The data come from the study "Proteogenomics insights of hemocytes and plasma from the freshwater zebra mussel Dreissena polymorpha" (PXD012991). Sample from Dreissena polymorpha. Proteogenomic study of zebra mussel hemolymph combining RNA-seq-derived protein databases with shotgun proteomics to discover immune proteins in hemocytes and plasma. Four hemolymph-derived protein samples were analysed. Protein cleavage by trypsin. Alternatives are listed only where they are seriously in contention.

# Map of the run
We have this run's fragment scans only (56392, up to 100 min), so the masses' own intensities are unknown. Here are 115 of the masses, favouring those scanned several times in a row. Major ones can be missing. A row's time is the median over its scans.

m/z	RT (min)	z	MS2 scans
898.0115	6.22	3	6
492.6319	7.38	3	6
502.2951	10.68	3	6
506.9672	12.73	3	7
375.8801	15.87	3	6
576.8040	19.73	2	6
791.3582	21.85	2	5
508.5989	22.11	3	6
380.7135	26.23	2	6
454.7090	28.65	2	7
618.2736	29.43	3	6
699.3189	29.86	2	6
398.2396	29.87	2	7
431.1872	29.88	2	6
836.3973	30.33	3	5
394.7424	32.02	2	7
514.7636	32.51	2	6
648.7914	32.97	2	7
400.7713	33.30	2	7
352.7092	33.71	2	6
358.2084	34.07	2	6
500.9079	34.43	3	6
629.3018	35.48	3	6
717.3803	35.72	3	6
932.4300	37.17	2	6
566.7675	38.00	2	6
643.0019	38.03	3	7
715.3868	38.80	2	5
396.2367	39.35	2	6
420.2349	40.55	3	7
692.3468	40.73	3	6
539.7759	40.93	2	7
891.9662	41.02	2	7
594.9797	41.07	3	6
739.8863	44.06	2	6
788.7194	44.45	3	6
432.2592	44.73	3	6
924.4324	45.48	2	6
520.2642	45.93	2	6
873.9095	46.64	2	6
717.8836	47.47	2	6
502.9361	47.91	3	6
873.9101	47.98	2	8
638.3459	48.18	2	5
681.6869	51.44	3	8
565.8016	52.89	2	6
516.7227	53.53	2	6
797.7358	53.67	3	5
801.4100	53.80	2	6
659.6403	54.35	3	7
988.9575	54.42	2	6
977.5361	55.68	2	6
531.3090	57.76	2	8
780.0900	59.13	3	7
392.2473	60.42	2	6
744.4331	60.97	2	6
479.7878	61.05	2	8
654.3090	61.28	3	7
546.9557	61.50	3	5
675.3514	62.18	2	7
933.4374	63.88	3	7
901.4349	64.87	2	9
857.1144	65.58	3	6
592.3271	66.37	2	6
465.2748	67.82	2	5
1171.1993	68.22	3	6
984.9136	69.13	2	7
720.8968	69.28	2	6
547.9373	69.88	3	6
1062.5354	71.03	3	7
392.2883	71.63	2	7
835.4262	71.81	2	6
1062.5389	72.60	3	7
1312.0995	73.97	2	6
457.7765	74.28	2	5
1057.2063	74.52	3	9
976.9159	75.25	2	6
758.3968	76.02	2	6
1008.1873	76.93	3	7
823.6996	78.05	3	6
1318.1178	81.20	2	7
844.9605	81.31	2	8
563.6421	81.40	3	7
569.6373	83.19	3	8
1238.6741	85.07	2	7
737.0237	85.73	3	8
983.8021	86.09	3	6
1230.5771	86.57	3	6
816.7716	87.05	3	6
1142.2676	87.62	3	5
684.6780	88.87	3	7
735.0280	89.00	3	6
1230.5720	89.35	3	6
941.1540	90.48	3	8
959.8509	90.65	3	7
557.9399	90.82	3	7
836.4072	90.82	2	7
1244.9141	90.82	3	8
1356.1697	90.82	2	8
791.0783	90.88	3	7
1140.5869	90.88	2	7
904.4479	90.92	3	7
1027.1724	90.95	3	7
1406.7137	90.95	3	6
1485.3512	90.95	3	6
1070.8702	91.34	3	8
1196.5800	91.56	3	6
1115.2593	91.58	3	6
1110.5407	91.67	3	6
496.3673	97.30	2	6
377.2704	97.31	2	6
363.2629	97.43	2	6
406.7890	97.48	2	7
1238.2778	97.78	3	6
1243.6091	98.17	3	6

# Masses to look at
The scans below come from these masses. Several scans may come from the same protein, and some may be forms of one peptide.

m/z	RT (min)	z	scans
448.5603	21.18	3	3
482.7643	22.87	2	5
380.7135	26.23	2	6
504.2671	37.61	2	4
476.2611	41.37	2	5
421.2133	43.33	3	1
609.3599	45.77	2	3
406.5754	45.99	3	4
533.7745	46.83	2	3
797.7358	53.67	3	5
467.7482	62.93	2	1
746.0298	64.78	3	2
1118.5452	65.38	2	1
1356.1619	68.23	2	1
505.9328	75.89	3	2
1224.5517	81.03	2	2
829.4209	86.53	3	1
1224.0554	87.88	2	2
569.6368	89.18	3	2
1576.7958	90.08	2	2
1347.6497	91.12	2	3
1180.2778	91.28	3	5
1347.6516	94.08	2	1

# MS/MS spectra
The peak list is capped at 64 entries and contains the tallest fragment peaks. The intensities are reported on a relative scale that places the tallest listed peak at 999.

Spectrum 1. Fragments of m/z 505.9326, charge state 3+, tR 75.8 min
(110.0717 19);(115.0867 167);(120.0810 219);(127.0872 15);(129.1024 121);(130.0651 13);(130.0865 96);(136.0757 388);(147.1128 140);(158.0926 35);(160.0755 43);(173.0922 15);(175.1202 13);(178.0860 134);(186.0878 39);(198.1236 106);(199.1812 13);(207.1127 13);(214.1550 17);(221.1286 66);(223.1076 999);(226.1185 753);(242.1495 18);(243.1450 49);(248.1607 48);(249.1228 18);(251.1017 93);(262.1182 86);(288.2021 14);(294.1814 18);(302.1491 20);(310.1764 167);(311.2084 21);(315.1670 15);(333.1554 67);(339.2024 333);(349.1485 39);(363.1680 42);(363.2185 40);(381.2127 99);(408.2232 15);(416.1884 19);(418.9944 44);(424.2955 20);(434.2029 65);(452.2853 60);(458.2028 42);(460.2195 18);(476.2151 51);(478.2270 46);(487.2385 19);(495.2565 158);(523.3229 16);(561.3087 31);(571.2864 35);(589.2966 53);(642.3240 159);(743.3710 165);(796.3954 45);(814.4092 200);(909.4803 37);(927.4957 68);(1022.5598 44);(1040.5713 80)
Assignments:
120.0810: imm F
129.1024: y_1-H2O
130.0865: y_1-NH3
136.0757: imm Y
147.1128: y_1
158.0926: NA-CO internal
173.0922: AT internal
186.0878: NA internal
198.1236: PQ-CO internal
214.1550: QL-CO internal
221.1286: TF-CO internal
223.1076: a_2
226.1185: PQ internal
242.1495: QL internal
249.1228: TF internal
251.1017: b_2
262.1182: FN internal
310.1764: y_2
333.1554: FNA internal
339.2024: PQL internal
349.1485: NAY internal
363.1680: TFN internal
381.2127: y_3
434.2029: ATFN internal
452.2853: PQLL internal
458.2028: b_4-H2O
476.2151: b_4
478.2270: y_4-NH3
495.2565: y_4
523.3229: PQLLA internal
571.2864: b_5-H2O
589.2966: b_5
642.3240: y_5
743.3710: y_6
796.3954: y_7-H2O
814.4092: y_7
909.4803: y_8-H2O
927.4957: y_8
1022.5598: y_9-H2O
1040.5713: y_9
Proposed peptide: SYPQLLATFNAYK (confidence 99%)
Protein: Annexin (DPMN_098065, A0A9D4R6A9)

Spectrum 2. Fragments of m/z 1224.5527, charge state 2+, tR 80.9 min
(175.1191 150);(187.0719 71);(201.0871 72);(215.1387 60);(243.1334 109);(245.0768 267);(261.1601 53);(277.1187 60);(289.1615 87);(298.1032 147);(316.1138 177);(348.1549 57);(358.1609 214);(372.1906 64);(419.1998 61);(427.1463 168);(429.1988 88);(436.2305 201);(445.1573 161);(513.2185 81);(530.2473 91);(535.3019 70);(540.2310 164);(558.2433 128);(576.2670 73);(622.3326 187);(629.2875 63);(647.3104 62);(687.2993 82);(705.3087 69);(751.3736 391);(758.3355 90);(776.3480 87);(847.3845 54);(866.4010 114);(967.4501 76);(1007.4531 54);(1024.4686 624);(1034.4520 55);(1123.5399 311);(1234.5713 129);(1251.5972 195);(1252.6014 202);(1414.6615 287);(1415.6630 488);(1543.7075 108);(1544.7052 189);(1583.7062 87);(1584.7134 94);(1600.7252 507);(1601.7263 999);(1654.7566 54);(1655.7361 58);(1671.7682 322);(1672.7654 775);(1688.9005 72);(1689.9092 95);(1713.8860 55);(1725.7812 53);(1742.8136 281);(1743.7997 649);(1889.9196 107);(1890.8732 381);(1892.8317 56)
Assignments:
175.1191: y_1
187.0719: AD internal
201.0871: b_2
215.1387: EL-CO internal
243.1334: EL internal
245.0768: DE internal
261.1601: LF internal
289.1615: y_2
298.1032: b_3-H2O
316.1138: b_3
358.1609: DEL internal
419.1998: y_3-NH3
427.1463: b_4-H2O
429.1988: ADEL internal
436.2305: y_3
445.1573: b_4
530.2473: a_5
535.3019: y_4
540.2310: b_5-H2O
558.2433: b_5
622.3326: y_5
687.2993: b_6-H2O
705.3087: b_6
751.3736: y_6
758.3355: b_7-H2O
776.3480: b_7
847.3845: b_8
866.4010: y_7
967.4501: y_8
1007.4531: y_9-NH3
1024.4686: y_9
1123.5399: y_10
1234.5713: y_11-NH3
1251.5972: y_11
1252.6014: y_11 M+1
1414.6615: y_12
1415.6630: y_12 M+1
1543.7075: y_13
1544.7052: y_13 M+1
1583.7062: y_14-NH3
1584.7134: y_14-NH3 M+1
1600.7252: y_14
1601.7263: y_14 M+1
1671.7682: y_15
1672.7654: y_15 M+1
1725.7812: y_16-NH3
1742.8136: y_16
Proposed peptide: EADELFAAGEYQVGTDESVFNR picked at isotope +1 (confidence 90%)
Protein: Annexin (DPMN_098065, A0A9D4R6A9)

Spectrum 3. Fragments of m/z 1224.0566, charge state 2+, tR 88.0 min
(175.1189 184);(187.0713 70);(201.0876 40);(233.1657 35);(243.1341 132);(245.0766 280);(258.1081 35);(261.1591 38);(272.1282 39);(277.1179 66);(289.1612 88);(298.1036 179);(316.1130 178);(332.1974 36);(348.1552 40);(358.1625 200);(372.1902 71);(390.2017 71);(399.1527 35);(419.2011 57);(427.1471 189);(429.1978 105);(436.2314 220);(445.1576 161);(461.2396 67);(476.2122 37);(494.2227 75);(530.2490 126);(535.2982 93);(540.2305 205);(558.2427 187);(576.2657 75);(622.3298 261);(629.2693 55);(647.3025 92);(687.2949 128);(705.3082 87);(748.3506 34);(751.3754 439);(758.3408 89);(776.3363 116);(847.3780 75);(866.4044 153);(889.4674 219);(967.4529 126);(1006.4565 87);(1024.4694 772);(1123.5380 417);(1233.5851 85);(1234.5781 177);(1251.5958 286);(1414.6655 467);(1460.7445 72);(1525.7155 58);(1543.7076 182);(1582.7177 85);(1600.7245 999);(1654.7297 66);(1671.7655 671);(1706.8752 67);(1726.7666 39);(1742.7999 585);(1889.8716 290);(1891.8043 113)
Assignments:
175.1189: y_1
187.0713: AD internal
201.0876: b_2
233.1657: LF-CO internal
243.1341: EL internal
245.0766: DE internal
258.1081: AGE internal
261.1591: LF internal
289.1612: y_2
298.1036: b_3-H2O
316.1130: b_3
332.1974: LFA internal
358.1625: DEL internal
372.1902: ELF-H2O internal
390.2017: ELF internal
419.2011: y_3-NH3
427.1471: b_4-H2O
429.1978: ADEL internal
436.2314: y_3
445.1576: b_4
461.2396: ELFA internal
530.2490: a_5
535.2982: y_4
540.2305: b_5-H2O
558.2427: b_5
622.3298: y_5
687.2949: b_6-H2O
705.3082: b_6
748.3506: a_7
751.3754: y_6
758.3408: b_7-H2O
776.3363: b_7
847.3780: b_8
866.4044: y_7
967.4529: y_8
1006.4565: y_9-H2O
1024.4694: y_9
1123.5380: y_10
1233.5851: y_11-H2O
1234.5781: y_11-NH3
1251.5958: y_11
1414.6655: y_12
1543.7076: y_13
1582.7177: y_14-H2O
1600.7245: y_14
1654.7297: y_15-NH3
1671.7655: y_15
1742.7999: y_16
1889.8716: y_17
Proposed peptide: EADELFAAGEYQVGTDESVFNR (confidence 99%)
Protein: Annexin (DPMN_098065, A0A9D4R6A9)

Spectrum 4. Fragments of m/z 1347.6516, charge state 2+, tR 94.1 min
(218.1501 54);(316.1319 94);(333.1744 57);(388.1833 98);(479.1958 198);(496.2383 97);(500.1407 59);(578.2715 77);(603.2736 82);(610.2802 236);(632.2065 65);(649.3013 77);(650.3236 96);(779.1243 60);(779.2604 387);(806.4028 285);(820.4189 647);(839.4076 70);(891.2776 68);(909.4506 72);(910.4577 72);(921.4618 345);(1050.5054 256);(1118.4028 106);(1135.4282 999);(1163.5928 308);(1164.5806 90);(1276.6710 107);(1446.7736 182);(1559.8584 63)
Assignments:
218.1501: y_2
333.1744: y_3
496.2383: y_4
603.2736: PINYD internal
610.2802: y_5
779.2604: b_7
820.4189: y_7
891.2776: b_8-NH3
921.4618: y_8
1050.5054: y_9
1118.4028: b_10-NH3
1135.4282: b_10
1163.5928: y_10
1276.6710: y_11
1446.7736: y_13
1559.8584: y_14
Proposed peptide: C[Carbamidomethyl]ETSGN[Ammonia-loss]FENLLVALLETPINYDAK (confidence 40%); C[Carbamidomethyl]ETSGNFEN[Ammonia-loss]LLVALLETPINYDAK (confidence 20%)
Protein: Annexin (DPMN_098065, A0A9D4R6A9), if the peptide is right

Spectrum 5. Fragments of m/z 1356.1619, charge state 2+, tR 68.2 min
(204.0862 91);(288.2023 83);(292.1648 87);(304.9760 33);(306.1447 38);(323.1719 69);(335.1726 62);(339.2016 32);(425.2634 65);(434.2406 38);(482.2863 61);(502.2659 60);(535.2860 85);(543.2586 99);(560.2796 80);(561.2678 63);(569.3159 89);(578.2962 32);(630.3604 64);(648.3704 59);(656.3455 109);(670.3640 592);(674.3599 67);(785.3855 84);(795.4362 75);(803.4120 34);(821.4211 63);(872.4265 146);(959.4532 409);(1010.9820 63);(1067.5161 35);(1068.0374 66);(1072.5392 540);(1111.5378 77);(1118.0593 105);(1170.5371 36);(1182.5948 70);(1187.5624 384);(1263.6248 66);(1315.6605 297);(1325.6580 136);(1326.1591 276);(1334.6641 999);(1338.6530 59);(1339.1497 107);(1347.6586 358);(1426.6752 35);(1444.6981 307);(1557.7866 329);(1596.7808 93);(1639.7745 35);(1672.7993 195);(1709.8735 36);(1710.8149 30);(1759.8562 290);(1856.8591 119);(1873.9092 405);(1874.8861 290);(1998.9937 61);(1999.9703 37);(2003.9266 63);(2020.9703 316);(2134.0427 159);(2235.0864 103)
Assignments:
288.2023: y_2
306.1447: b_3
335.1726: YK[Carbamyl] internal
425.2634: y_3
482.2863: y_4
560.2796: b_5-H2O
561.2678: b_5-NH3
569.3159: y_5
578.2962: b_5
670.3640: y_6
674.3599: b_6-NH3
785.3855: y_7
821.4211: b_7-NH3
872.4265: y_8
959.4532: y_9
1010.9820: y_18++
1067.5161: y_19++
1072.5392: y_10
1118.0593: y_20++
1170.5371: y_11-NH3
1187.5624: y_11
1315.6605: y_12
1347.6586: precursor-NH3++
1426.6752: y_13-H2O
1444.6981: y_13
1557.7866: y_14
1639.7745: b_14
1672.7993: y_15
1759.8562: y_16
1856.8591: y_17-NH3
1873.9092: y_17
2003.9266: y_18-NH3
2020.9703: y_18
2134.0427: y_19
2235.0864: y_20
Proposed peptide: AAYK[Carbamyl]TLFNSDIEKDISSDTSGHLR (confidence 90%)
Protein: Annexin (DPMN_098065, A0A9D4R6A9)

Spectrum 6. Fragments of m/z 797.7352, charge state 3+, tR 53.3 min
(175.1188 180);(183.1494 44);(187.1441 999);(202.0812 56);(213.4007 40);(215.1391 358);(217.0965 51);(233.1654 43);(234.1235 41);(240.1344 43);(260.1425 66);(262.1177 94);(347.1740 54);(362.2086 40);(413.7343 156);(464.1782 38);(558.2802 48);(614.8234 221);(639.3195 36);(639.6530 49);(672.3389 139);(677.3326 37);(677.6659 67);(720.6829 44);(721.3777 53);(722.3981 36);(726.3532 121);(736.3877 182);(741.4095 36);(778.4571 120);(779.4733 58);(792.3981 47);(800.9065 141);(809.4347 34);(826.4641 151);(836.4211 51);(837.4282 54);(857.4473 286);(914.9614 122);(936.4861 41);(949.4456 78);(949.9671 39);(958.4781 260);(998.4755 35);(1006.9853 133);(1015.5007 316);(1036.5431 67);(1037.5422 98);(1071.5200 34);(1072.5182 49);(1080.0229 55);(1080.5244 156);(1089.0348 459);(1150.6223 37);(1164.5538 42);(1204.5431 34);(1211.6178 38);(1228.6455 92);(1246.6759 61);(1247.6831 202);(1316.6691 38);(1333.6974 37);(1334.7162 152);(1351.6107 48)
Assignments:
175.1188: y_1
187.1441: a_2
202.0812: NS internal
215.1391: b_2
234.1235: FN-CO internal
262.1177: FN internal
362.2086: b_3
413.7343: y_7++
464.1782: FNSD internal
558.2802: y_10++
614.8234: y_11++
672.3389: y_12++
677.3326: y_18+++
677.6659: y_18+++ M+1
726.3532: y_19+++
736.3877: y_13++
792.3981: y_14-NH3++
800.9065: y_14++
809.4347: y_7-NH3
826.4641: y_7
857.4473: y_15++
914.9614: y_16++
949.9671: y_17-NH3++
958.4781: y_17++
1006.9853: y_18-NH3++
1015.5007: y_18++
1080.0229: y_19-H2O++
1080.5244: y_19-NH3++
1089.0348: y_19++
1211.6178: y_11-NH3
1228.6455: y_11
Proposed peptide: TLFNSDIEKDISSDTSGHLRR (confidence 99%)
Protein: Annexin (DPMN_098065, A0A9D4R6A9)

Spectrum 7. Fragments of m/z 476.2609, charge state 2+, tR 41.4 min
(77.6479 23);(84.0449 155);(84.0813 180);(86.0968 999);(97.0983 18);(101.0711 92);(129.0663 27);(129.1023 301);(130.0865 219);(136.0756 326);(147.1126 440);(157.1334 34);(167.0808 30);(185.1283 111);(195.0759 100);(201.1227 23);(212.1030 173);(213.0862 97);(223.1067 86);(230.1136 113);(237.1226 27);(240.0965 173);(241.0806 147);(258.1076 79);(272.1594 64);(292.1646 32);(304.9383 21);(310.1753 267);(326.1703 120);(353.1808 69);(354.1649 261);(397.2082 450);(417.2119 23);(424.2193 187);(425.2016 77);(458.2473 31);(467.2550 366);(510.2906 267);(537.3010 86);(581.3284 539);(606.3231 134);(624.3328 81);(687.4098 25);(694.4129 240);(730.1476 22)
Assignments:
84.0449: imm E-H2O
84.0813: imm K-NH3
86.0968: imm L/I
101.0711: a_1
129.1023: y_1-H2O
130.0865: y_1-NH3
136.0756: imm Y
147.1126: y_1
157.1334: IA-CO internal
185.1283: IA internal
201.1227: LS internal
230.1136: a_2
240.0965: b_2-H2O
241.0806: b_2-NH3
258.1076: b_2
272.1594: ALS internal
292.1646: y_2-H2O
310.1753: y_2
353.1808: b_3-H2O
354.1649: b_3-NH3
397.2082: y_3
424.2193: b_4-H2O
425.2016: b_4-NH3
467.2550: precursor-H2O++
510.2906: y_4
537.3010: b_5-H2O
581.3284: y_5
624.3328: b_6-H2O
694.4129: y_6
Proposed peptide: QEIALSYK (confidence 99%)
Protein: Annexin (DPMN_098065, A0A9D4R6A9)

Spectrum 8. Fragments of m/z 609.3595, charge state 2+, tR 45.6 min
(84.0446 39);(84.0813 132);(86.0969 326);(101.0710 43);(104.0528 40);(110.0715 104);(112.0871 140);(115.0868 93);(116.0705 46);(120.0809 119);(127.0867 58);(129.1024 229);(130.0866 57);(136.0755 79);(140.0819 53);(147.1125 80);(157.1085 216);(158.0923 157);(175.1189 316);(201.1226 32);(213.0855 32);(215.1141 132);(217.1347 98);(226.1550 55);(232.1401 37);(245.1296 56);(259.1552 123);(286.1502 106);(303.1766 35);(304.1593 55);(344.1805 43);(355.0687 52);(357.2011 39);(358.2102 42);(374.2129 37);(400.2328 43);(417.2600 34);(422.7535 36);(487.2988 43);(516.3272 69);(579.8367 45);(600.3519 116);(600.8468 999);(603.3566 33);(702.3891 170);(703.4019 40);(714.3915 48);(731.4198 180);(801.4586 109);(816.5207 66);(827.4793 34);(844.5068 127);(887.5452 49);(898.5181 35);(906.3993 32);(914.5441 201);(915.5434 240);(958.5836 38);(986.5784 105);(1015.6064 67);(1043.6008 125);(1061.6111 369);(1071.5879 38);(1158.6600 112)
Assignments:
84.0446: imm Q-NH3
86.0969: imm L/I
101.0710: imm Q
112.0871: imm R-NH3
120.0809: imm F
157.1085: y_1-H2O
158.0923: y_1-NH3
175.1189: y_1
215.1141: y_2-NH3
232.1401: y_2
286.1502: y_3-NH3
303.1766: y_3
374.2129: y_4
400.2328: b_3-NH3
417.2600: b_3
422.7535: b_7++
487.2988: y_5
516.3272: b_4
600.3519: precursor-H2O++
600.8468: precursor-NH3++
603.3566: b_5
702.3891: y_7
714.3915: b_6-NH3
731.4198: b_6
801.4586: y_8
827.4793: b_7-NH3
844.5068: b_7
887.5452: a_8
898.5181: b_8-NH3
914.5441: y_9
915.5434: b_8
958.5836: a_9
986.5784: b_9
1015.6064: a_10
1043.6008: b_10
1061.6111: y_10
Proposed peptide: RFLVSQLAAGR (confidence 99%)
Protein: Annexin (DPMN_098065, A0A9D4R6A9)

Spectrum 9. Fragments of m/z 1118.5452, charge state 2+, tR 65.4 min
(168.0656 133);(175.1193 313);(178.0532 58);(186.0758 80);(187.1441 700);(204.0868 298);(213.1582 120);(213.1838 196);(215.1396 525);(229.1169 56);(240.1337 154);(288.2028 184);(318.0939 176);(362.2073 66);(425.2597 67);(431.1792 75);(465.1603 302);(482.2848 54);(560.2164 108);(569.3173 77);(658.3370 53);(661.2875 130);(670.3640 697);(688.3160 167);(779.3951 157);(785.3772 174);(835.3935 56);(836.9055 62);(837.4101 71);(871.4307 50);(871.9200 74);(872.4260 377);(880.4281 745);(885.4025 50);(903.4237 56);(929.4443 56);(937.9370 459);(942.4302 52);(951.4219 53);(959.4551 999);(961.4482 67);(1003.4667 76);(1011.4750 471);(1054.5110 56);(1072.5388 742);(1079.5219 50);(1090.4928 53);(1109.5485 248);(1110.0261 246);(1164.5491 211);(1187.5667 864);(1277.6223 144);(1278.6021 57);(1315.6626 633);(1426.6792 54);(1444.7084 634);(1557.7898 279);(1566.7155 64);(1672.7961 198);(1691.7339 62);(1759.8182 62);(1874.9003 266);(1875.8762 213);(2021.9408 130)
Compared with scan 6, this peptide measures about 155.11 Da lighter. Recurring here: scan 6's b_2, b_3 and y_1. Moved by the same mass, divided by the ion's charge: that scan's y_18++ to 937.9370 (y_17++ here), y_19++ to 1011.4750 (y_18++ here).
Assignments:
175.1193: y_1
187.1441: a_2
215.1396: b_2
229.1169: DI internal
288.2028: y_2
318.0939: N[Deamidated]SD internal
362.2073: b_3
425.2597: y_3
431.1792: N[Deamidated]SDI internal
465.1603: FN[Deamidated]SD internal
482.2848: y_4
569.3173: y_5
658.3370: y_12++
661.2875: b_6-H2O
670.3640: y_6
779.3951: y_14++
836.9055: y_15++
837.4101: y_15++ M+1
871.4307: y_16-H2O++
871.9200: y_16-NH3++
872.4260: y_8
880.4281: y_16++
937.9370: y_17++
942.4302: y_9-NH3
959.4551: y_9
1011.4750: y_18++
1072.5388: y_10
1109.5485: precursor-H2O++
1110.0261: precursor-NH3++
1164.5491: b_10
1187.5667: y_11
1277.6223: b_11
1315.6626: y_12
1426.6792: y_13-H2O
1444.7084: y_13
1557.7898: y_14
1566.7155: b_14
1672.7961: y_15
2021.9408: y_18
Proposed peptide: TLFN[Deamidated]SDIEKDISSDTSGHLR (confidence 99%)
Protein: Annexin (DPMN_098065, A0A9D4R6A9)

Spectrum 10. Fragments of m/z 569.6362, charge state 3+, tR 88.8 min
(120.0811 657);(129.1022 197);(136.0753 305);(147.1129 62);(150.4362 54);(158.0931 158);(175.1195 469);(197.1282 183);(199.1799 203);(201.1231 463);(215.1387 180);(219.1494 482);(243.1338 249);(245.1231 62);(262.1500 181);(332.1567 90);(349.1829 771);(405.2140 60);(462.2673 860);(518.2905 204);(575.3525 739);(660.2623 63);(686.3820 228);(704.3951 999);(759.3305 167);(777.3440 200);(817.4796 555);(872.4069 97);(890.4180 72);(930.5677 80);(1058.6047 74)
Assignments:
120.0811: imm F
158.0931: y_1-NH3
175.1195: y_1
201.1231: LS internal
215.1387: IE-CO internal
219.1494: a_2
243.1338: IE internal
245.1231: y_2-NH3
262.1500: y_2
332.1567: y_3-NH3
349.1829: y_3
405.2140: b_4
462.2673: y_4
575.3525: y_5
686.3820: y_6-H2O
704.3951: y_6
759.3305: b_8-H2O
777.3440: b_8
817.4796: y_7
890.4180: b_9
930.5677: y_8
Proposed peptide: FVGTDEGALIEILSSR (confidence 99%)
Protein: Annexin (DPMN_098065, A0A9D4R6A9)

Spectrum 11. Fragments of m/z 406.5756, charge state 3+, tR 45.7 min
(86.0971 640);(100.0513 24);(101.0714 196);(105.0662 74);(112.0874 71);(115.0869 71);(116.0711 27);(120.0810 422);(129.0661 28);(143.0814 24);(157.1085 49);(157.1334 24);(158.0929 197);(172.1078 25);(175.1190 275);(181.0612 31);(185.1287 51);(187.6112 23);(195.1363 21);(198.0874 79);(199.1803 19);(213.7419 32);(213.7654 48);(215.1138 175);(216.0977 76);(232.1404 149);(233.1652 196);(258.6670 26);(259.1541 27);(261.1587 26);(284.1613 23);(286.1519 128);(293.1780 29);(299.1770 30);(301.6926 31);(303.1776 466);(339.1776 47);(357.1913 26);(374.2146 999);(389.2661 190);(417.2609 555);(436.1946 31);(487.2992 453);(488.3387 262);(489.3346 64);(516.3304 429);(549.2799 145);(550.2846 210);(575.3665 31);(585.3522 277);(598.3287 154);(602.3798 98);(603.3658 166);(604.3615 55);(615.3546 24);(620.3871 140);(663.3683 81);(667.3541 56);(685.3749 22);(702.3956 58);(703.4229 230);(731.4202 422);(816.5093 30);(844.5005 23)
The same neutral mass as scan 8, in a different charge state and at about the same time. The peaks in common include scan 8's b_6, b_7, y_1, y_2, y_3, y_4, y_5 and y_7.
Assignments:
86.0971: imm L/I
101.0714: imm Q
112.0874: imm R-NH3
115.0869: AA-CO internal
120.0810: imm F
129.0661: AG internal
143.0814: AA internal
157.1085: y_1-H2O
157.1334: LA-CO internal
158.0929: y_1-NH3
175.1190: y_1
185.1287: LA internal
187.6112: y_4++
198.0874: SQ-H2O internal
215.1138: y_2-NH3
216.0977: SQ internal
232.1404: y_2
233.1652: FL-CO internal
258.6670: b_4++
261.1587: FL internal
286.1519: y_3-NH3
293.1780: b_5-H2O++
303.1776: y_3
357.1913: y_4-NH3
374.2146: y_4
389.2661: a_3
417.2609: b_3
487.2992: y_5
516.3304: b_4
575.3665: a_5
585.3522: b_5-H2O
598.3287: y_6-NH3
603.3658: b_5
615.3546: y_6
702.3956: y_7
703.4229: a_6
731.4202: b_6
816.5093: a_7
844.5005: b_7
Proposed peptide: RFLVSQLAAGR (confidence 99%)
Protein: Annexin (DPMN_098065, A0A9D4R6A9)

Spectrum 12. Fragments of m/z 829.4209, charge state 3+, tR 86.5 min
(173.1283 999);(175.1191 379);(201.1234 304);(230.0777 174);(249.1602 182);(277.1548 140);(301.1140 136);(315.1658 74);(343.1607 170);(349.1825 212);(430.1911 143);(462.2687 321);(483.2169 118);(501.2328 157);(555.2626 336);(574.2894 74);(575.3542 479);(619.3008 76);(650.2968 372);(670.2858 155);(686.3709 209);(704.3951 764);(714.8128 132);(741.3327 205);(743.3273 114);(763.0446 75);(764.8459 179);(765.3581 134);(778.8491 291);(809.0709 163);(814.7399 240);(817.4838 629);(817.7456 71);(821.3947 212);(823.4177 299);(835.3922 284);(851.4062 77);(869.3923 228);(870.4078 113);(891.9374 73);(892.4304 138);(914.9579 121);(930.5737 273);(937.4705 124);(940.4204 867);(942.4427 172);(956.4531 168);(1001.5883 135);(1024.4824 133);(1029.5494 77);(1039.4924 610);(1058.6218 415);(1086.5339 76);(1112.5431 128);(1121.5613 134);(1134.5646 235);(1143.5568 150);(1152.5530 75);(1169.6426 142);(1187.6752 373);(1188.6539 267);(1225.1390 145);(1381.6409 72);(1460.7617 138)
Against scan 10, the neutral mass is about 779.35 Da heavier. The peaks in common include scan 10's y_1, y_3, y_4, y_5, y_6, y_7 and y_8.
Assignments:
173.1283: a_2
175.1191: y_1
201.1234: b_2
230.0777: ND internal
301.1140: NDA internal
315.1658: b_3
343.1607: IND internal
349.1825: y_3
430.1911: b_4
462.2687: y_4
483.2169: b_5-H2O
501.2328: b_5
575.3542: y_5
650.2968: b_12++
686.3709: y_6-H2O
704.3951: y_6
714.8128: b_13++
741.3327: y_14-NH3++
743.3273: b_14++
778.8491: b_15++
817.4838: y_7
823.4177: precursor-H2O+++
835.3922: b_16++
891.9374: b_17++
930.5737: y_8
956.4531: b_18++
1001.5883: y_9
1058.6218: y_10
1086.5339: y_20++
1134.5646: y_21-H2O++
1143.5568: y_21++
1169.6426: y_11-H2O
1187.6752: y_11
Proposed peptide: SINDAIKFVGTDEGALIEILSSR with a calcium ion in place of two protons (+37.947 Da); the site is not settled (confidence 90%)
Protein: Annexin (DPMN_098065, A0A9D4R6A9)

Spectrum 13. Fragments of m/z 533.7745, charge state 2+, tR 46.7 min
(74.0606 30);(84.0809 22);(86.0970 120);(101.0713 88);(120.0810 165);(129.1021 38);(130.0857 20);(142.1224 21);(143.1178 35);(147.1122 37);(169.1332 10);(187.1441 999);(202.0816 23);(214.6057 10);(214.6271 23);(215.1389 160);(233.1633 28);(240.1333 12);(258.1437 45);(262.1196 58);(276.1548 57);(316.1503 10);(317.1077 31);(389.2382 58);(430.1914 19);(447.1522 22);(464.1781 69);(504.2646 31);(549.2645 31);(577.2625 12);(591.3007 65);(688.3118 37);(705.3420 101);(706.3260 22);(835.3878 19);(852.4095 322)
Assignments:
74.0606: a_1
84.0809: imm K-NH3
86.0970: imm L/I
120.0810: imm F
129.1021: y_1-H2O
130.0857: y_1-NH3
147.1122: y_1
187.1441: a_2
202.0816: NS internal
215.1389: b_2
258.1437: y_2-H2O
262.1196: FN internal
276.1548: y_2
316.1503: SDI internal
317.1077: NSD internal
389.2382: y_3
430.1914: NSDI internal
464.1781: FNSD internal
504.2646: y_4
591.3007: y_5
688.3118: y_6-NH3
705.3420: y_6
835.3878: y_7-NH3
852.4095: y_7
Proposed peptide: TLFNSDIEK (confidence 99%)
Protein: Annexin (DPMN_098065, A0A9D4R6A9)

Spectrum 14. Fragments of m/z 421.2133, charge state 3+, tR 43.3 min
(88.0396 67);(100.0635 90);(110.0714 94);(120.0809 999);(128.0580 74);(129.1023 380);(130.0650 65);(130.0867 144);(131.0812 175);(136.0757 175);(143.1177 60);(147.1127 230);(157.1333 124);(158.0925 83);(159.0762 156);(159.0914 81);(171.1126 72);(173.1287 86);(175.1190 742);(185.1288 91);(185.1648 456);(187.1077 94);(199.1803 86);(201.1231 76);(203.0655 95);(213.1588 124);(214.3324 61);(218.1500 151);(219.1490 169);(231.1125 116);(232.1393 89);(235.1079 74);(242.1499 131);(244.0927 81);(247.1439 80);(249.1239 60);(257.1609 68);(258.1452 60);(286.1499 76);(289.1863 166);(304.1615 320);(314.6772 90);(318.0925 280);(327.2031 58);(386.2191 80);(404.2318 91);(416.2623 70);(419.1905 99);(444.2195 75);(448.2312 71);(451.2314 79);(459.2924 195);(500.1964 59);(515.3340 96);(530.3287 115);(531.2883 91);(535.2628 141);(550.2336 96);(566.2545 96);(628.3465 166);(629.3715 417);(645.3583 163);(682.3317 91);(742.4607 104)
Assignments:
88.0396: imm D
129.1023: y_1-H2O
130.0867: y_1-NH3
147.1127: y_1
201.1231: y_2-NH3
203.0655: b_2
218.1500: y_2
289.1863: y_3
318.0925: b_3
459.2924: y_5
500.1964: b_5-H2O
530.3287: y_6
645.3583: y_7
Proposed peptide: SDDVTVDAGLAAK (confidence 99%)
Protein: Annexin (DPMN_098065, A0A9D4R6A9)

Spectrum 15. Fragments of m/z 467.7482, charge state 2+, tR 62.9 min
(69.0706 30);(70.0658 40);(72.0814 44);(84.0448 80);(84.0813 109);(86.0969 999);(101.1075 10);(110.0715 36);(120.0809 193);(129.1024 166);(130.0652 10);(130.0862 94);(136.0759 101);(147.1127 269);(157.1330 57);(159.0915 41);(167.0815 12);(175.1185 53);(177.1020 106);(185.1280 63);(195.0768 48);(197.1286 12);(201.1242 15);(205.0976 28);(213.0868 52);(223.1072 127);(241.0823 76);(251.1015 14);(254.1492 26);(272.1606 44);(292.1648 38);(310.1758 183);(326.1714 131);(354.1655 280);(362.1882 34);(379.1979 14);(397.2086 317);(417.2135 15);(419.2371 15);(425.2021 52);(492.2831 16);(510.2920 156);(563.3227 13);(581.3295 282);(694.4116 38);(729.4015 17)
Relative to scan 7, this peptide measures about 17.03 Da lighter. The peaks in common include scan 7's y_1, y_2, y_3, y_4, y_5 and y_6. Shifted by that mass: scan 7's b_2 to 241.0823.
Assignments:
84.0448: a_1
84.0813: imm K-NH3
86.0969: imm L/I
101.1075: imm K
129.1024: y_1-H2O
130.0862: y_1-NH3
136.0759: imm Y
147.1127: y_1
157.1330: IA-CO internal
185.1280: IA internal
201.1242: LS internal
213.0868: a_2
223.1072: SY-CO internal
241.0823: b_2
251.1015: SY internal
254.1492: ALS-H2O internal
272.1606: ALS internal
292.1648: y_2-H2O
310.1758: y_2
326.1714: a_3
354.1655: b_3
379.1979: y_3-H2O
397.2086: y_3
425.2021: b_4
492.2831: y_4-H2O
510.2920: y_4
563.3227: y_5-H2O
581.3295: y_5
694.4116: y_6
Proposed peptide: [Gln->pyro-Glu]-QEIALSYK (confidence 99%)
Protein: Annexin (DPMN_098065, A0A9D4R6A9)

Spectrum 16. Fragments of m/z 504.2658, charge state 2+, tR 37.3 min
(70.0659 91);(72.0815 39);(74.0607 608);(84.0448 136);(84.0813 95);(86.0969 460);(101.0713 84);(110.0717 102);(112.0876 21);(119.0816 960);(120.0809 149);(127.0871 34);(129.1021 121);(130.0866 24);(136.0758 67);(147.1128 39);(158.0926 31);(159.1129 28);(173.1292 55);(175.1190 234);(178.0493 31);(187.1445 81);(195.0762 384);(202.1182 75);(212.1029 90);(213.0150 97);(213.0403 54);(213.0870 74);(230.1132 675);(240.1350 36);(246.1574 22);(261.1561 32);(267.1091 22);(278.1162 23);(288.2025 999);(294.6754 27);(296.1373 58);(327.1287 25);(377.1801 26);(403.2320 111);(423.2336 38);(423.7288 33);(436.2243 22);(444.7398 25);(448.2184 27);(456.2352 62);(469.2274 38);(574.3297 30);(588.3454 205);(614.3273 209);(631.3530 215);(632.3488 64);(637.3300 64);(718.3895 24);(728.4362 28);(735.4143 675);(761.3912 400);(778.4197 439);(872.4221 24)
Assignments:
74.0607: a_1
84.0448: imm Q-NH3
86.0969: imm L/I
101.0713: imm Q
112.0876: imm R-NH3
120.0809: imm F
158.0926: y_1-NH3
175.1190: y_1
202.1182: a_2
212.1029: b_2-H2O
213.0870: b_2-NH3
230.1132: b_2
288.2025: y_2
377.1801: b_3
403.2320: y_3
444.7398: y_7-H2O++
574.3297: y_4
614.3273: y_5-NH3
631.3530: y_5
761.3912: y_6-NH3
778.4197: y_6
Proposed peptide: TQFGK[Carbamyl]DLR (confidence 90%)
Protein: Annexin (DPMN_098065, A0A9D4R6A9)

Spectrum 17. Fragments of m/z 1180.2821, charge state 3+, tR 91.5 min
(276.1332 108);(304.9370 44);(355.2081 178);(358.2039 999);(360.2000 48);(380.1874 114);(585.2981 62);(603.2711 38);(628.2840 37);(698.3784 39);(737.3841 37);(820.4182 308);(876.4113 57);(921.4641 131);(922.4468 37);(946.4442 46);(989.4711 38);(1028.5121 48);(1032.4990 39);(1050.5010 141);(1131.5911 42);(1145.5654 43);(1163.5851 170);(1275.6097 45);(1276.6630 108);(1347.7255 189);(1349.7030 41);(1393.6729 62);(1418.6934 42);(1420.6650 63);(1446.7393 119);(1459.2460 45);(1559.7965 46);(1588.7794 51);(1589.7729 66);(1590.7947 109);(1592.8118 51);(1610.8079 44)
Assignments:
585.2981: b_5
603.2711: PINYD internal
698.3784: b_6
820.4182: y_7
921.4641: y_8
989.4711: b_17++
1032.4990: y_9-H2O
1050.5010: y_9
1145.5654: y_10-H2O
1163.5851: y_10
1276.6630: y_11
1347.7255: y_12
Proposed peptide: DLRAELKC[Carbamidomethyl]ETSGNFENLLVALLETPINYDAK picked at isotope +2 (confidence 90%)
Protein: Annexin (DPMN_098065, A0A9D4R6A9)

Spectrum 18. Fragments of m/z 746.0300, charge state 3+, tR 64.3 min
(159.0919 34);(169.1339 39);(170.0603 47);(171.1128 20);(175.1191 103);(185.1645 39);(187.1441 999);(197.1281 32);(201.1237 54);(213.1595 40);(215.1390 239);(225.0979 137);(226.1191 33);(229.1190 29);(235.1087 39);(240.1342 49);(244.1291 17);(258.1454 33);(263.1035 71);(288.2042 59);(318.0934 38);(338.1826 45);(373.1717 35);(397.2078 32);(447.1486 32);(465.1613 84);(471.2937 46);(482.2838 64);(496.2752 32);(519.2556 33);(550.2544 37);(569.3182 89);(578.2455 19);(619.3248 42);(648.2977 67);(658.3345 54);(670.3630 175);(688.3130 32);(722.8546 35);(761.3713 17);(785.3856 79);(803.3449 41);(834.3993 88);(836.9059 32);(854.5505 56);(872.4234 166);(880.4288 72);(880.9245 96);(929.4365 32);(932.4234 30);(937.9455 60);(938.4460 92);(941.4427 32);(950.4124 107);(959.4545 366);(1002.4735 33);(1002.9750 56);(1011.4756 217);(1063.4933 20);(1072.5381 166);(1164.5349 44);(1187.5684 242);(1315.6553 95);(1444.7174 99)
The same neutral mass as scan 9, at another charge. The peaks in common include that scan's y_11, y_12, y_12++, y_13, y_15++, y_16++, y_17++ and y_18++.
Assignments:
175.1191: y_1
187.1441: a_2
197.1281: b_2-H2O
201.1237: IS internal
215.1390: b_2
229.1190: DI internal
235.1087: FN[Deamidated]-CO internal
240.1342: EK-H2O internal
244.1291: KD internal
258.1454: EK internal
263.1035: FN[Deamidated] internal
288.2042: y_2
318.0934: N[Deamidated]SD internal
373.1717: EKD internal
465.1613: FN[Deamidated]SD internal
482.2838: y_4
569.3182: y_5
658.3345: y_12++
670.3630: y_6
722.8546: y_13++
785.3856: y_7
836.9059: y_15++
872.4234: y_8
880.4288: y_16++
880.9245: y_16++ M+1
929.4365: y_17-NH3++
937.9455: y_17++
938.4460: y_17++ M+1
941.4427: y_9-H2O
959.4545: y_9
1002.4735: y_18-H2O++
1002.9750: y_18-H2O++ M+1
1011.4756: y_18++
1072.5381: y_10
1164.5349: b_10
1187.5684: y_11
1315.6553: y_12
1444.7174: y_13
Proposed peptide: TLFN[Deamidated]SDIEKDISSDTSGHLR (confidence 98%)
Protein: Annexin (DPMN_098065, A0A9D4R6A9)

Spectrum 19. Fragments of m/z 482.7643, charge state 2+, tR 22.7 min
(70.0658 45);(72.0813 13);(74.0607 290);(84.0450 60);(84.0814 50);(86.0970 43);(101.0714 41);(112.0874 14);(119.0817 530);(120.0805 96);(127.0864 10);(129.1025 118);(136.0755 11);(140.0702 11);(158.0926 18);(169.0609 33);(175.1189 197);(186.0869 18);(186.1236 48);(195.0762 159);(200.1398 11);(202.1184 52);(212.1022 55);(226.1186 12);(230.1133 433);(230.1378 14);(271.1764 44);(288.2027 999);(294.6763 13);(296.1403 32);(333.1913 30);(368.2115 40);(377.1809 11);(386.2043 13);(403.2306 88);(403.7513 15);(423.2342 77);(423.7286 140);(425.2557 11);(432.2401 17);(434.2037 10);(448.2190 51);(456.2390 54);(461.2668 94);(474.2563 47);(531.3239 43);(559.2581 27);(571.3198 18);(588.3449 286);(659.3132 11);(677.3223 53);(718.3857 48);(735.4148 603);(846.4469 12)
Relative to scan 16, this peptide measures about 43.00 Da lighter. Shared peaks include scan 16's b_2, b_3, y_1, y_2 and y_3. Shifted by that mass: that scan's y_4 to 531.3239, y_5 to 588.3449, y_6 to 735.4148.
Assignments:
74.0607: a_1
84.0450: imm Q-NH3
84.0814: imm K-NH3
86.0970: imm L/I
101.0714: imm Q
112.0874: imm R-NH3
120.0805: imm F
158.0926: y_1-NH3
175.1189: y_1
186.1236: GK internal
202.1184: a_2
212.1022: b_2-H2O
230.1133: b_2
271.1764: y_2-NH3
288.2027: y_2
294.6763: y_5++
333.1913: FGK internal
368.2115: y_6++
377.1809: b_3
386.2043: y_3-NH3
403.2306: y_3
423.2342: y_7-H2O++
423.7286: y_7-NH3++
432.2401: y_7++
434.2037: b_4
448.2190: FGKD internal
531.3239: y_4
571.3198: y_5-NH3
588.3449: y_5
659.3132: b_6-H2O
677.3223: b_6
718.3857: y_6-NH3
735.4148: y_6
846.4469: y_7-NH3
Proposed peptide: TQFGKDLR (confidence 99%)
Protein: Annexin (DPMN_098065, A0A9D4R6A9)

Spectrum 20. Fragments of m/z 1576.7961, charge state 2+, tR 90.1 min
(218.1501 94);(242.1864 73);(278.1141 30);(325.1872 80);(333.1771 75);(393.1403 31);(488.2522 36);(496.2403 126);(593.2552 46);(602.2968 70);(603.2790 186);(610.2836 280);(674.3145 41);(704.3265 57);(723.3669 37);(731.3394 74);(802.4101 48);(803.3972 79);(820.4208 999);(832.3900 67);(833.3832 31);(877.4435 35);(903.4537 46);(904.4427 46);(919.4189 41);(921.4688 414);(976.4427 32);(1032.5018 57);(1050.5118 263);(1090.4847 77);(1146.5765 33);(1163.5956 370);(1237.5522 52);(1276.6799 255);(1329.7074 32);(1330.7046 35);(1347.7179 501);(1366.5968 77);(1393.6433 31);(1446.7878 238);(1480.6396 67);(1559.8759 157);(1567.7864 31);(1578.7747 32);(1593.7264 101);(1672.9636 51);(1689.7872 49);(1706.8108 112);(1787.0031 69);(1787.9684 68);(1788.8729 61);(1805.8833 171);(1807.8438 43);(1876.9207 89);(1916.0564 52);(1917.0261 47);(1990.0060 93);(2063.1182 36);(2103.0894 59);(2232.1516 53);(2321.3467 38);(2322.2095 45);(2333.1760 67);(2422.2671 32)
Assignments:
218.1501: y_2
242.1864: LK internal
278.1141: NY internal
325.1872: PIN internal
333.1771: y_3
393.1403: NYD internal
488.2522: PINY internal
496.2403: y_4
593.2552: y_5-NH3
602.2968: b_5
603.2790: PINYD internal
610.2836: y_5
674.3145: PINYDA internal
723.3669: y_6
731.3394: b_6
802.4101: y_7-H2O
803.3972: y_7-NH3
820.4208: y_7
832.3900: b_7
904.4427: y_8-NH3
919.4189: b_8
921.4688: y_8
976.4427: b_9
1032.5018: y_9-H2O
1050.5118: y_9
1090.4847: b_10
1146.5765: y_10-NH3
1163.5956: y_10
1237.5522: b_11
1276.6799: y_11
1329.7074: y_12-H2O
1330.7046: y_12-NH3
1347.7179: y_12
1366.5968: b_12
1446.7878: y_13
1480.6396: b_13
1559.8759: y_14
1567.7864: precursor-H2O++
1593.7264: b_14
1672.9636: y_15
1689.7872: b_15-NH3
1706.8108: b_15
1787.0031: y_16
1805.8833: b_16
1876.9207: b_17
1916.0564: y_17
1990.0060: b_18
2063.1182: y_18
2103.0894: b_19
2333.1760: b_21
2422.2671: y_22
Proposed peptide: AELKC[Carbamidomethyl]ETSGNFENLLVALLETPINYDAK (confidence 99%)
Protein: Annexin (DPMN_098065, A0A9D4R6A9)

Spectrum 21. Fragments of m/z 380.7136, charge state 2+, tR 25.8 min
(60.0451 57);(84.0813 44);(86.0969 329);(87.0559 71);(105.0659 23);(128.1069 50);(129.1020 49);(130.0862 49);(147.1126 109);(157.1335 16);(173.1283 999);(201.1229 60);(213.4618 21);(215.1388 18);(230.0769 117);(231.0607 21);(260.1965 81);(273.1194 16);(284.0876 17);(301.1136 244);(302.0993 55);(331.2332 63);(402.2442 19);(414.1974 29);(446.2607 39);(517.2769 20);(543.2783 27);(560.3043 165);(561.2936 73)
Assignments:
60.0451: a_1
84.0813: imm K-NH3
86.0969: imm L/I
87.0559: imm N
129.1020: y_1-H2O
130.0862: y_1-NH3
147.1126: y_1
173.1283: a_2
201.1229: b_2
230.0769: ND internal
260.1965: y_2
301.1136: NDA internal
331.2332: y_3
414.1974: INDA internal
446.2607: y_4
543.2783: y_5-NH3
560.3043: y_5
Proposed peptide: SINDAIK (confidence 99%)
Protein: Annexin (DPMN_098065, A0A9D4R6A9)

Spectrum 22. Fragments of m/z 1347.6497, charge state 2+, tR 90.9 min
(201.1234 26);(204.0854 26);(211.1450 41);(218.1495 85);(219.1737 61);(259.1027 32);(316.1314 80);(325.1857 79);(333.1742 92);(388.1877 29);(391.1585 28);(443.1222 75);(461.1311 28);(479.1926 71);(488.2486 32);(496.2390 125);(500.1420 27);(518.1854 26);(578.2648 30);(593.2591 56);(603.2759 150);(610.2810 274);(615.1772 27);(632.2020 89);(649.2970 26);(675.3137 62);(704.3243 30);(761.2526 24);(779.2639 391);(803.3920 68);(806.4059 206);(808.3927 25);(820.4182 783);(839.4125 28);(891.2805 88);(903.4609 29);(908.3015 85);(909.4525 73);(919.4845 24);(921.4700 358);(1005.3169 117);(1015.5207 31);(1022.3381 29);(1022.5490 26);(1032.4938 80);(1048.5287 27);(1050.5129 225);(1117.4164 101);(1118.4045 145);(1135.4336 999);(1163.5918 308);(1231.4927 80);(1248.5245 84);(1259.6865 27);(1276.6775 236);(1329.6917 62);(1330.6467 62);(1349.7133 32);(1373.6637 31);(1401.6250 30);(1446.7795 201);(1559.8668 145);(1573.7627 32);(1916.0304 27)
Against scan 20, the neutral mass is about 458.29 Da lighter. Shared peaks include scan 20's y_7, y_8, y_9, y_10, y_11, y_13, y_14 and y_17. Moved by the same mass: scan 20's b_8 to 461.1311 (b_4 here), b_10 to 632.2020 (b_6 here), b_11 to 779.2639 (b_7 here), b_12 to 908.3015 (b_8 here), b_14 to 1135.4336 (b_10 here).
Assignments:
201.1234: y_2-NH3
211.1450: PI internal
218.1495: y_2
259.1027: SGN internal
325.1857: PIN internal
333.1742: y_3
391.1585: NFE internal
443.1222: b_4-H2O
461.1311: b_4
488.2486: PINY internal
496.2390: y_4
500.1420: b_5-H2O
593.2591: y_5-NH3
603.2759: PINYD internal
610.2810: y_5
615.1772: b_6-NH3
632.2020: b_6
761.2526: b_7-H2O
779.2639: b_7
803.3920: y_7-NH3
820.4182: y_7
891.2805: b_8-NH3
903.4609: y_8-H2O
908.3015: b_8
921.4700: y_8
1005.3169: b_9-NH3
1032.4938: y_9-H2O
1050.5129: y_9
1117.4164: b_10-H2O
1118.4045: b_10-NH3
1135.4336: b_10
1163.5918: y_10
1231.4927: b_11-NH3
1248.5245: b_11
1276.6775: y_11
1329.6917: y_12-H2O
1446.7795: y_13
1559.8668: y_14
1916.0304: y_17
Proposed peptide: C[Pyro-carbamidomethyl]ETSGNFENLLVALLETPINYDAK (confidence 70%)
Protein: Annexin (DPMN_098065, A0A9D4R6A9), if the peptide is right

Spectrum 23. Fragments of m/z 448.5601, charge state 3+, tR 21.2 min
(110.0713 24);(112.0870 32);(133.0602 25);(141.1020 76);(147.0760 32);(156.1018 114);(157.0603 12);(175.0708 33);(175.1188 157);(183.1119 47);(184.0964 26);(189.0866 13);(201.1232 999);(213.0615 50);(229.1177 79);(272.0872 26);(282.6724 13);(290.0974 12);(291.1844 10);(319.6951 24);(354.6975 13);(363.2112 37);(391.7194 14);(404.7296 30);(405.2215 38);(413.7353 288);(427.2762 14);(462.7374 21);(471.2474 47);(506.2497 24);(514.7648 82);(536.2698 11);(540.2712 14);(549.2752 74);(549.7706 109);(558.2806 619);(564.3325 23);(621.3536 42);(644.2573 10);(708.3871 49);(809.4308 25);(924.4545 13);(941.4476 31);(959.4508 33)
Relative to scan 6, this peptide measures about 1047.53 Da lighter. The peaks in common include scan 6's y_1, y_7++ and y_10++.
Assignments:
110.0713: imm H
112.0870: imm R-NH3
147.0760: SS-CO internal
157.0603: SS-H2O internal
175.0708: SS internal
175.1188: y_1
189.0866: TS internal
201.1232: a_2
229.1177: b_2
272.0872: SSD-H2O internal
282.6724: y_4-NH3++
290.0974: SSD internal
291.1844: y_4++
319.6951: y_5++
354.6975: y_6-NH3++
363.2112: y_6++
404.7296: y_7-H2O++
405.2215: y_7-NH3++
413.7353: y_7++
427.2762: y_3-NH3
462.7374: y_8-NH3++
471.2474: y_8++
506.2497: y_9-NH3++
514.7648: y_9++
549.2752: y_10-H2O++
549.7706: y_10-NH3++
558.2806: y_10++
564.3325: y_4-NH3
621.3536: y_5-NH3
708.3871: y_6-NH3
809.4308: y_7-NH3
924.4545: y_8-NH3
Proposed peptide: DISSDTSGHLRR (confidence 99%)
Protein: Annexin (DPMN_098065, A0A9D4R6A9)

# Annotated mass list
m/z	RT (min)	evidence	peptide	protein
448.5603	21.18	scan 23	DISSDTSGHLRR	Annexin (A0A9D4R6A9)
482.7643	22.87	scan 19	TQFGKDLR	Annexin (A0A9D4R6A9)
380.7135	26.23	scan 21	SINDAIK	Annexin (A0A9D4R6A9)
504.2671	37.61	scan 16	TQFGK[Carbamyl]DLR	Annexin (A0A9D4R6A9)
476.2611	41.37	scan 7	QEIALSYK	Annexin (A0A9D4R6A9)
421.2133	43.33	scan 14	SDDVTVDAGLAAK	Annexin (A0A9D4R6A9)
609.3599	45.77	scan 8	RFLVSQLAAGR	Annexin (A0A9D4R6A9)
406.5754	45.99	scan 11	RFLVSQLAAGR	Annexin (A0A9D4R6A9)
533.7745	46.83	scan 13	TLFNSDIEK	Annexin (A0A9D4R6A9)
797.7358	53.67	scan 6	TLFNSDIEKDISSDTSGHLRR	Annexin (A0A9D4R6A9)
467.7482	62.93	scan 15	[Gln->pyro-Glu]-QEIALSYK	Annexin (A0A9D4R6A9)
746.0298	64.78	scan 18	TLFN[Deamidated]SDIEKDISSDTSGHLR	Annexin (A0A9D4R6A9)
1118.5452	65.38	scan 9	TLFN[Deamidated]SDIEKDISSDTSGHLR	Annexin (A0A9D4R6A9)
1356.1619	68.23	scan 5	AAYK[Carbamyl]TLFNSDIEKDISSDTSGHLR	Annexin (A0A9D4R6A9)
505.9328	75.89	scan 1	SYPQLLATFNAYK	Annexin (A0A9D4R6A9)
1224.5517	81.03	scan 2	EADELFAAGEYQVGTDESVFNR picked at isotope +1	Annexin (A0A9D4R6A9)
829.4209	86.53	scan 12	SINDAIKFVGTDEGALIEILSSR plus a calcium ion in place of two protons (+37.947 Da), site not determined	Annexin (A0A9D4R6A9)
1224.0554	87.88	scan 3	EADELFAAGEYQVGTDESVFNR	Annexin (A0A9D4R6A9)
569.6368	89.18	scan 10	FVGTDEGALIEILSSR	Annexin (A0A9D4R6A9)
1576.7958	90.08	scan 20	AELKC[Carbamidomethyl]ETSGNFENLLVALLETPINYDAK	Annexin (A0A9D4R6A9)
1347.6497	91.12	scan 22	C[Pyro-carbamidomethyl]ETSGNFENLLVALLETPINYDAK (uncertain)	Annexin (A0A9D4R6A9), if the peptide is right
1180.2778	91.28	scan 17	DLRAELKC[Carbamidomethyl]ETSGNFENLLVALLETPINYDAK picked at isotope +2	Annexin (A0A9D4R6A9)
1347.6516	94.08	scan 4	C[Carbamidomethyl]ETSGN[Ammonia-loss]FENLLVALLETPINYDAK (only a guess)	Annexin (A0A9D4R6A9), if the peptide is right

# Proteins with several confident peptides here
- Scans 1, 2, 3, 5, 6, 7, 8, 9, 10, 11, 12, 13, 14, 15, 16, 17, 18, 19, 20, 21 and 23: 16 peptides of Annexin (DPMN_098065, A0A9D4R6A9). These scans cover residues 60-126, 136-205 and 211-223 of its 328 residues. Scans 4 and 22 may belong here too.